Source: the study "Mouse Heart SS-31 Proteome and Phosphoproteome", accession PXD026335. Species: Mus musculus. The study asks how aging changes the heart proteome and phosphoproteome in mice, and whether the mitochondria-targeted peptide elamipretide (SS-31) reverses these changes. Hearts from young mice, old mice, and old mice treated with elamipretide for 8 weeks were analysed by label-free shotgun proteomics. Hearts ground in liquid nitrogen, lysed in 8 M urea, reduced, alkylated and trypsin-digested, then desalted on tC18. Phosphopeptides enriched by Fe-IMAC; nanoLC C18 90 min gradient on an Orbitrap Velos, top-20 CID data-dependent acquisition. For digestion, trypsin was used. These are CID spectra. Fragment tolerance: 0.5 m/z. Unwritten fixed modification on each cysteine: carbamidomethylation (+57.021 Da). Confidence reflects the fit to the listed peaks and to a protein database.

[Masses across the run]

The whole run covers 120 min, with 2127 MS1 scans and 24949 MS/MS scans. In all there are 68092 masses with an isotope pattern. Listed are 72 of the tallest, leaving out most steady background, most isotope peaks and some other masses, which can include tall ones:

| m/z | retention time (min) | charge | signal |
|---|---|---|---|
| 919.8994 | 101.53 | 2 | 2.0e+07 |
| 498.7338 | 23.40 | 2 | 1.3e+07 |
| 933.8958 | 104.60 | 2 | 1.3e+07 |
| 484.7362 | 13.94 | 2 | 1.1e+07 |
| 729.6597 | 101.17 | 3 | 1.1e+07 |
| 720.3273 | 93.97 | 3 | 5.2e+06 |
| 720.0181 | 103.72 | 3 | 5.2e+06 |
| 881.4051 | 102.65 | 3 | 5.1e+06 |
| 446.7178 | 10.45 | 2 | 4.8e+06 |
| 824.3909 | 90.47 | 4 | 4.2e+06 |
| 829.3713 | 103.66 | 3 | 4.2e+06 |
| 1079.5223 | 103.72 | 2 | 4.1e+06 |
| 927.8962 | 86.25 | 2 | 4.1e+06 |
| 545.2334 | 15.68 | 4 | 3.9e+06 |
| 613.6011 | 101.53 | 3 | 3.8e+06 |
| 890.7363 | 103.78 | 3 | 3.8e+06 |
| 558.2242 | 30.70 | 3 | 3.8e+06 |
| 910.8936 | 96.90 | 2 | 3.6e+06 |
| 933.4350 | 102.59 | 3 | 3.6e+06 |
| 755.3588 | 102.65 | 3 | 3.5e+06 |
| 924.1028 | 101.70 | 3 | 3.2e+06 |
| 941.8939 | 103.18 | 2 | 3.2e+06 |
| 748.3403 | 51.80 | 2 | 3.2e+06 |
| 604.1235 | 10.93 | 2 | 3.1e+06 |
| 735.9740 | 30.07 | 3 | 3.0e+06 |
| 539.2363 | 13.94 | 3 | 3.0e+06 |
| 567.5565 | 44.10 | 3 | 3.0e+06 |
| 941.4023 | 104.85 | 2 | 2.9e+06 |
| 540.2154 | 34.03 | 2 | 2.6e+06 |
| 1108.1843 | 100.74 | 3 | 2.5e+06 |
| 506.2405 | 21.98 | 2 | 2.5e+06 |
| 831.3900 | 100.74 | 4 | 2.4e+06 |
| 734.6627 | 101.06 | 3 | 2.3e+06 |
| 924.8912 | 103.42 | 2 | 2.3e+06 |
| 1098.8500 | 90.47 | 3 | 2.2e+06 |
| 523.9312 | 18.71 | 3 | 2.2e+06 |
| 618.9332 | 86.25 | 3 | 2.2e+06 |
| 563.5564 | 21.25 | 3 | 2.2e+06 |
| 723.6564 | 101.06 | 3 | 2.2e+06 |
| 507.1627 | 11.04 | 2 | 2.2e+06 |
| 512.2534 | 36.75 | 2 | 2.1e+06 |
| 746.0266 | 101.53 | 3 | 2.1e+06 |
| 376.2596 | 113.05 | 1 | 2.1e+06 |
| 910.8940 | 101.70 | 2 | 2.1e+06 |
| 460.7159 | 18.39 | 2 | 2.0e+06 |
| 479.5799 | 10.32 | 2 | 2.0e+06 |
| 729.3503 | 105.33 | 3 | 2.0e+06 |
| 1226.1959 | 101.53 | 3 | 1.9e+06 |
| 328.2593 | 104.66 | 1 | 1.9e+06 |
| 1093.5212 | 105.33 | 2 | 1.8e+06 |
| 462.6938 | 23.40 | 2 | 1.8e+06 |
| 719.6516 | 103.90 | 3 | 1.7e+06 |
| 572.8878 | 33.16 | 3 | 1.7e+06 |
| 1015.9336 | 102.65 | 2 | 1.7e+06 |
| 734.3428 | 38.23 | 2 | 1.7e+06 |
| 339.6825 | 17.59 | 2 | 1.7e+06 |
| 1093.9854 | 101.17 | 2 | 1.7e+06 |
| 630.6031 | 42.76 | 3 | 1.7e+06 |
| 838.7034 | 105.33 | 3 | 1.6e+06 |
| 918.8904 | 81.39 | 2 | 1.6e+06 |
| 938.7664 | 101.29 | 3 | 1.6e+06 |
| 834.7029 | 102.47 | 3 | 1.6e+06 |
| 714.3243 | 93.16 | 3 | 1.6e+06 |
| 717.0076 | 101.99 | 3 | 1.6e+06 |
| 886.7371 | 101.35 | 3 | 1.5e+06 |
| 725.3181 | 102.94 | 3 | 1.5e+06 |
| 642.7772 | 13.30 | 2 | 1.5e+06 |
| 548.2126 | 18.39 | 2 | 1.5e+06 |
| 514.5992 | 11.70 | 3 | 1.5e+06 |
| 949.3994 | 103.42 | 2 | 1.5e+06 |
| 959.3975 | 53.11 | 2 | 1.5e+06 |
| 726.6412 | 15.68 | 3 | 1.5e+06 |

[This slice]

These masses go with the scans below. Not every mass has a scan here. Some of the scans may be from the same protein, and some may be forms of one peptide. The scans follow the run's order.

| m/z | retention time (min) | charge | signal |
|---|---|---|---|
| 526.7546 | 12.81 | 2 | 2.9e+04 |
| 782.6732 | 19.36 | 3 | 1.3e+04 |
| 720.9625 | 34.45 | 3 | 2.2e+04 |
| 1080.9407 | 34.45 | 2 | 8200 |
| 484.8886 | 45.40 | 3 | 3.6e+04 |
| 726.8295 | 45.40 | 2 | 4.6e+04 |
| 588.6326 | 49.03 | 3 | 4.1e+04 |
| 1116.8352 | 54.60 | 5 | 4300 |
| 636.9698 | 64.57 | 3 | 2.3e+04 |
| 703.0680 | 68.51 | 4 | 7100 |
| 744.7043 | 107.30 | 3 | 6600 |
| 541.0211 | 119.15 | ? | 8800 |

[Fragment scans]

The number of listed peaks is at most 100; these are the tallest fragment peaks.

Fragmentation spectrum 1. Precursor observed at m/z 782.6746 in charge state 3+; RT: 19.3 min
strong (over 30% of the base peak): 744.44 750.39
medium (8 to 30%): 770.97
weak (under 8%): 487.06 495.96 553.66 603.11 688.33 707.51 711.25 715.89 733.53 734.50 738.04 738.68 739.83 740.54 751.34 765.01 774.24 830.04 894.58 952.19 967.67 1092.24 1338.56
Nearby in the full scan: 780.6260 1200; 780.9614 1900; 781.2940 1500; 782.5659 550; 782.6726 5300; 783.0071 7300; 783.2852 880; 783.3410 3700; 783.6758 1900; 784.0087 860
Peptide call: EGKEDEAS[+79.9663]TDVDEKPKETMK (confidence 0.75) / EGKEDEAST[+79.9663]DVDEKPKETMK (confidence 0.15)
Localization is not certain.
Peak assignments for the leading candidate: 495.96 is y8++; 603.11 is y10++; 733.53 is y6+; 734.50 is y6+ isotope; 750.39 is precursor-H3PO4+++

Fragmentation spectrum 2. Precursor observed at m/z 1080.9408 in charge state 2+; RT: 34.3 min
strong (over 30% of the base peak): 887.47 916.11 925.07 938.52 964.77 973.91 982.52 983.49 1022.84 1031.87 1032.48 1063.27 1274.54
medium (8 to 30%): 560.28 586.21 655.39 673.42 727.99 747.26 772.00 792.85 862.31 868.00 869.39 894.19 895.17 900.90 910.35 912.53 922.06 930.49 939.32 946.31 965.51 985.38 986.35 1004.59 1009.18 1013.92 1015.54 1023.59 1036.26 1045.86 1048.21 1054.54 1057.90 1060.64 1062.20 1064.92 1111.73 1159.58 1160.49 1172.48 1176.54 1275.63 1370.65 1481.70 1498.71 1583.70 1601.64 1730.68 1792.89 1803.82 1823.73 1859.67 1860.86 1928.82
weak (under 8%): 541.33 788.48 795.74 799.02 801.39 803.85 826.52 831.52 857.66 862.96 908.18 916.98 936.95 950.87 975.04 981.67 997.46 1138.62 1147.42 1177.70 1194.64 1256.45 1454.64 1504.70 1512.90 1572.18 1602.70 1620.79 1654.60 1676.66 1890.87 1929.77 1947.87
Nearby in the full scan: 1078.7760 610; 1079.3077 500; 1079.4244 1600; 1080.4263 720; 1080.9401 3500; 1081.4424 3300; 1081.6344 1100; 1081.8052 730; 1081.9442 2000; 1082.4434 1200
Peptide call: AAQS[+79.9663]PQQHSSGDPTEEESPV (confidence 0.99)
Peak assignments: 560.28 is y5+; 801.39 is b15++; 869.39 is y8-H2O+; 887.47 is y8+; 910.35 is b8-H2O+; 925.07 is b18-H3PO4++; 930.49 is b17++; 936.95 is y17-H2O++; 997.46 is b9-H2O+; 1004.59 is b10-H3PO4+; 1015.54 is b9+; 1022.84 is b19++; 1031.87 is precursor-H3PO4++; 1159.58 is b11+; 1160.49 is b11+ isotope; 1176.54 is b12-H3PO4+; 1177.70 is b12-H3PO4+ isotope; 1256.45 is b12-H2O+; 1274.54 is b12+; 1275.63 is b12+ isotope; 1370.65 is y13+; 1454.64 is b14-H2O+; 1481.70 is y14-NH3+; 1498.71 is y14+; 1583.70 is b15-H2O+; 1601.64 is b15+; 1602.70 is b15+ isotope; 1730.68 is b16+; 1792.89 is y17-H3PO4+; 1859.67 is b17+; 1860.86 is b17+ isotope; 1890.87 is y17+; 1928.82 is b18-H2O+

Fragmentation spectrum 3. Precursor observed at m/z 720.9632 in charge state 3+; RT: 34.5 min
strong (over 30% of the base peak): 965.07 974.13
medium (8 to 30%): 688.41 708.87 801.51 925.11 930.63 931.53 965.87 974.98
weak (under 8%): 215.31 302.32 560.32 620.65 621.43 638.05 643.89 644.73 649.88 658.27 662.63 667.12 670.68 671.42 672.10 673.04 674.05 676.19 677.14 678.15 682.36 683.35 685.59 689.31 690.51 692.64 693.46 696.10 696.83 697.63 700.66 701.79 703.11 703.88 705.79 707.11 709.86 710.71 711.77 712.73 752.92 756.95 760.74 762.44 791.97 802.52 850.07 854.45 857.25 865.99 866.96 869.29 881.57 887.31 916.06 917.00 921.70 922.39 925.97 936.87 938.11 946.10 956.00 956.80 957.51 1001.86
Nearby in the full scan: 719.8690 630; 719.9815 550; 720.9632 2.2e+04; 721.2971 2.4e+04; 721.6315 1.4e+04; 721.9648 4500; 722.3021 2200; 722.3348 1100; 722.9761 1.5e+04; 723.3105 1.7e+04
Same neutral mass as scan 2, in a different charge state and at about the same time. The peaks in common include scan 2's b15++, b17++, y5+ and y8+.
Peptide call: AAQS[+79.9663]PQQHSSGDPTEEESPV (confidence 0.65) / AAQSPQQHSS[+79.9663]GDPTEEESPV (confidence 0.15) / AAQSPQQHS[+79.9663]SGDPTEEESPV (confidence 0.10)
Localization is not certain.
Peak assignments for the leading candidate: 215.31 is y2+; 302.32 is y3+; 560.32 is y5+; 688.41 is precursor-H3PO4+++; 801.51 is b15++; 865.99 is b16++; 881.57 is b17-H3PO4++; 887.31 is y8+; 925.11 is b18-H3PO4++; 930.63 is b17++; 946.10 is y17++; 965.07 is b18-H2O++; 974.13 is b18++

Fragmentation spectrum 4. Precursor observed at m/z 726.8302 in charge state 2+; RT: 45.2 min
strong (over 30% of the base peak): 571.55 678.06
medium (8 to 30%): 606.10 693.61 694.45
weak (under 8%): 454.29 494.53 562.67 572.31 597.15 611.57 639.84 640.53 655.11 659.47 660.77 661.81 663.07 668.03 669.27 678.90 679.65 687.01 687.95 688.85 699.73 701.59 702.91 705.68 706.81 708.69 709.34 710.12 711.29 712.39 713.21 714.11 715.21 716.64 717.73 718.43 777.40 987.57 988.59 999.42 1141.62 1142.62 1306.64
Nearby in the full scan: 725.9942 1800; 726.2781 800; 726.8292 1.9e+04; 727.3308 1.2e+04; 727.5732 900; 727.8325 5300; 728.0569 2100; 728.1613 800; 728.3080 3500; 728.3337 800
Peptide call: SGS[+79.9663]PGPLHSVSGYK (confidence 0.90) / S[+79.9663]GSPGPLHSVSGYK (confidence 0.05)
Localization is not certain.
Peak assignments for the leading candidate: 571.55 is y11++; 606.10 is y12-H3PO4++; 640.53 is y6+; 655.11 is y12++; 678.06 is precursor-H3PO4++; 715.21 is b8-H3PO4+; 717.73 is precursor-H2O++; 777.40 is y7+; 1141.62 is y11+; 1142.62 is y11+ isotope

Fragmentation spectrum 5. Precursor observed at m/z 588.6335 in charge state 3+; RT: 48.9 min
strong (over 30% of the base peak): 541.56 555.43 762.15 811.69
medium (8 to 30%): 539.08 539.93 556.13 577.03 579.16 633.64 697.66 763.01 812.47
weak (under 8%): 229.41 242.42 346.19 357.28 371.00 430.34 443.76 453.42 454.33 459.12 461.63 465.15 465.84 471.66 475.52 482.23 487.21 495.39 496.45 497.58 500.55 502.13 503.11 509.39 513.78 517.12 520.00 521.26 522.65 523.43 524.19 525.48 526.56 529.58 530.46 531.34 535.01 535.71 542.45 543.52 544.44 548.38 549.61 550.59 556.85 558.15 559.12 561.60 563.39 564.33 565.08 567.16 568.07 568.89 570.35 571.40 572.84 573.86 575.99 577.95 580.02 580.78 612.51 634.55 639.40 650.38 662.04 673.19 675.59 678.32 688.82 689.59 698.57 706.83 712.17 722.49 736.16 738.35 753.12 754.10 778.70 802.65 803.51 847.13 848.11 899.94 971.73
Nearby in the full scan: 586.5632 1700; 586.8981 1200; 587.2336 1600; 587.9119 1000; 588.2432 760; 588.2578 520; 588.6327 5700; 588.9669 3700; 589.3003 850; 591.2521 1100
Peptide call: AAVEQLTEEQKNEFK (confidence 0.90)
Peak assignments: 541.56 is y13+++ or b10-H2O++; 577.03 is y9++; 633.64 is y10++; 697.66 is y11++; 762.15 is y12++; 811.69 is y13++; 847.13 is y14++

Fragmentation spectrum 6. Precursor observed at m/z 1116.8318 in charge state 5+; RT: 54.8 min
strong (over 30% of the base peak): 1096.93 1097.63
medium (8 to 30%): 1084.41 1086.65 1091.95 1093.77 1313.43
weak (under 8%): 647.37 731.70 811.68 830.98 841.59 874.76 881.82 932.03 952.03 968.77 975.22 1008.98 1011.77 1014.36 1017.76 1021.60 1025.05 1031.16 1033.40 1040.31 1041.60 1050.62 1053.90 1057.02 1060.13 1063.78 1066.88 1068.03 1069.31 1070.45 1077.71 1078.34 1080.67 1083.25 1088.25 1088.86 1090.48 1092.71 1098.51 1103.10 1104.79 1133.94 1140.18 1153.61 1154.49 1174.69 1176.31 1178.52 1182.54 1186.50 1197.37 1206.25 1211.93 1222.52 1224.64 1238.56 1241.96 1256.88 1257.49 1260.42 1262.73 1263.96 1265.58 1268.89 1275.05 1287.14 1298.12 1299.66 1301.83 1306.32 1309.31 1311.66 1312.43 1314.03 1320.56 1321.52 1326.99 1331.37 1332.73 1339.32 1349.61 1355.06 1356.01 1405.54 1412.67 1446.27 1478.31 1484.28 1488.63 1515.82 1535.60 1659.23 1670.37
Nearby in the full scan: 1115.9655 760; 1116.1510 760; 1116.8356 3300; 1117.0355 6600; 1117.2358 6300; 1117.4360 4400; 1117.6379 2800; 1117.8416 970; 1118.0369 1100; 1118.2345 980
Peptide call: no reliable match

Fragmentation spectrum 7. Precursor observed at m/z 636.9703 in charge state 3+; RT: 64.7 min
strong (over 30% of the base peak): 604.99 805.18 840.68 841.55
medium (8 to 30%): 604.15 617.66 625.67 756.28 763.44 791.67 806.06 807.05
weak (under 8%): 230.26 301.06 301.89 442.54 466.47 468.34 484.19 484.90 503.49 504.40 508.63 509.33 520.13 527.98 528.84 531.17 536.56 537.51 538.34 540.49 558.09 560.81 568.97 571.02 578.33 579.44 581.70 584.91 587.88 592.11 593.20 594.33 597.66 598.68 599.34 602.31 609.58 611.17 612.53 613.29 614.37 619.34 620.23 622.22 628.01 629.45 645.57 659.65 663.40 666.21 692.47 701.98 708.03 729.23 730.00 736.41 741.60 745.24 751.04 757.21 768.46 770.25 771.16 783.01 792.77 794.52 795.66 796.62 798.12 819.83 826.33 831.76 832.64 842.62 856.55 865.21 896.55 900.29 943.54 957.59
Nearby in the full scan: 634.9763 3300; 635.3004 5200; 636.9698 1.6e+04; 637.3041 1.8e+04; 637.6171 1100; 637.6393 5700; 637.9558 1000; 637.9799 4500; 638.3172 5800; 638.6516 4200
Peptide call: TQAPPT[+79.9663]PDKVQMTWTK (confidence 0.99)
Peak assignments: 301.06 is b3+; 509.33 is b10-H3PO4++; 578.33 is b6-H3PO4+; 617.66 is y10++; 622.22 is b11++; 756.28 is y12++ or b7-NH3+; 791.67 is y14-H3PO4++; 794.52 is y6+; 795.66 is y6+ isotope; 805.18 is y13++; 840.68 is y14++

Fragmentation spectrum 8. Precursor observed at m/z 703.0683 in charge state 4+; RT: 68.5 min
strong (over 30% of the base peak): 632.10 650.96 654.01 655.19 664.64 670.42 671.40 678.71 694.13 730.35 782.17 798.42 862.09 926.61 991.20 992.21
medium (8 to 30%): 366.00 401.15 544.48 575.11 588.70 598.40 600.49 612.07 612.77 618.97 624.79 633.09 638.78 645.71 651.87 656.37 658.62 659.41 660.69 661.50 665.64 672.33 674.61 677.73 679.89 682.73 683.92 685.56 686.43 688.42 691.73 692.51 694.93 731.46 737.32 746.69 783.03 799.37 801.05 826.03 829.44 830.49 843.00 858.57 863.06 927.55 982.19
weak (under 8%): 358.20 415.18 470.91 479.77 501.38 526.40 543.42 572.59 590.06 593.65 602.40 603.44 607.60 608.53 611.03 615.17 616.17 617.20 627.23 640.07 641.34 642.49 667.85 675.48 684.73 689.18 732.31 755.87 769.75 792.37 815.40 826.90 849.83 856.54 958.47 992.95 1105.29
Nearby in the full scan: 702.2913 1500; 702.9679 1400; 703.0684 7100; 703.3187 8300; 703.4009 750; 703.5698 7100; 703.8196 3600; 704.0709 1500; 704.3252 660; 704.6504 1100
Peptide call: VHT[+79.9663]PSGAVEECYVSELDSDKHTIR (confidence 0.85) / VHTPS[+79.9663]GAVEECYVSELDSDKHTIR (confidence 0.15)
Localization is not certain.
Peak assignments for the leading candidate: 526.40 is y4+; 544.48 is b10++; 575.11 is y14+++ or b11-H3PO4++; 602.40 is b5+; 641.34 is b6-H2O+; 650.96 is y11++; 659.41 is b6+; 678.71 is precursor-H3PO4++++; 694.13 is y17+++; 730.35 is b7+; 782.17 is y13++; 829.44 is b8+; 856.54 is y7+; 862.09 is y14++; 926.61 is y15++; 958.47 is b9+; 991.20 is y16++

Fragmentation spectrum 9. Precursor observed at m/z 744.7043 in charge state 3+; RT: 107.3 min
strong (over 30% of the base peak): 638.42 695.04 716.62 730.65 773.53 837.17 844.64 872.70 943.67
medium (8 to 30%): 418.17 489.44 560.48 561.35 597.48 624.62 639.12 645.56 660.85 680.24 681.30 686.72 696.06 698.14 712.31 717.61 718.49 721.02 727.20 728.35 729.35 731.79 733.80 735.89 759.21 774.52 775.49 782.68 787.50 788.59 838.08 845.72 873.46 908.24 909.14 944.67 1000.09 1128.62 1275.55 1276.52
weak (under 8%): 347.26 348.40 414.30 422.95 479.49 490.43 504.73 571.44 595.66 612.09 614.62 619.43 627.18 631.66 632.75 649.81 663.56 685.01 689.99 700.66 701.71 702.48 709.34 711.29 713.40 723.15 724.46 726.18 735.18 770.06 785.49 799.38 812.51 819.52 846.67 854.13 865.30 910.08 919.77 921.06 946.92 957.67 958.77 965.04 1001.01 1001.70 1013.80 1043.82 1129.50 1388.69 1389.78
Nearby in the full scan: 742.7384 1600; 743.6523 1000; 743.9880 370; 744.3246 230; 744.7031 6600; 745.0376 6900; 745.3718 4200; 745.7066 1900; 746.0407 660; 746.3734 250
Peptide call: [+42.0106]-TDAAVS[+79.9663]FAKDFLAGGVAAAISK (confidence 0.40) / TDAAVS[+79.9663]FAK[+42.0106]DFLAGGVAAAISK (confidence 0.35) / [+42.0106]-T[+79.9663]DAAVSFAKDFLAGGVAAAISK (confidence 0.25)
Localization is not certain.
Peak assignments for the leading candidate: 347.26 is y3+; 418.17 is y4+; 479.49 is y11++; 489.44 is y5+; 490.43 is y5+ isotope; 560.48 is y6+; 561.35 is y6+ isotope; 638.42 is b11++; 695.04 is b12++; 712.31 is precursor-H3PO4+++; 716.62 is y8+; 717.61 is y8+ isotope; 730.65 is b13++; 759.21 is b14++; 773.53 is y9+; 774.52 is y9+ isotope; 787.50 is b8-H3PO4+ or b15++; 837.17 is b16++; 844.64 is y10+; 845.72 is y10+ isotope; 872.70 is b17++; 908.24 is b18++; 943.67 is b19++; 957.67 is y11+; 1000.09 is b20++; 1043.82 is b21++; 1128.62 is b10+; 1129.50 is b10+ isotope; 1275.55 is b11+; 1388.69 is b12+; 1389.78 is b12+ isotope

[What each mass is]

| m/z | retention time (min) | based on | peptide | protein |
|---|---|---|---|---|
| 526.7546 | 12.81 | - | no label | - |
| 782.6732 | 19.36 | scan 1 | EGKEDEAS[+79.9663]TDVDEKPKETMK (site uncertain) | Slc16a1 |
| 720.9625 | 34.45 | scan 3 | AAQS[+79.9663]PQQHSSGDPTEEESPV (site uncertain) | Slc16a1 |
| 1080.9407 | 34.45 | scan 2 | AAQS[+79.9663]PQQHSSGDPTEEESPV | Slc16a1 |
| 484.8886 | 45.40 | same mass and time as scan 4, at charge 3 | SGS[+79.9663]PGPLHSVSGYK (site uncertain) | Rbm20 |
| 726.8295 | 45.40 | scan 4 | SGS[+79.9663]PGPLHSVSGYK (site uncertain) | Rbm20 |
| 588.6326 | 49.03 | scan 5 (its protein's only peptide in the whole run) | AAVEQLTEEQKNEFK | Tnnc1 (rests on one peptide) |
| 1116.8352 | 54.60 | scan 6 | no label | - |
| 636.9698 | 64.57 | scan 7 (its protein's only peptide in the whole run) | TQAPPT[+79.9663]PDKVQMTWTK | Slc12a7 (rests on one peptide) |
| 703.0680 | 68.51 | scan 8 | VHT[+79.9663]PSGAVEECYVSELDSDKHTIR (site uncertain) | Flnc |
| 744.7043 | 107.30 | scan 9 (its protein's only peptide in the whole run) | [+42.0106]-TDAAVS[+79.9663]FAKDFLAGGVAAAISK (site uncertain) | Slc25a5 (rests on one peptide) |
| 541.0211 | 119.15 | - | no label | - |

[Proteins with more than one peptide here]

- Scans 1, 2 and 3: 2 peptides of Monocarboxylate transporter 1 (Slc16a1, P53986). These scans cover residues 454-493 of its 493 residues.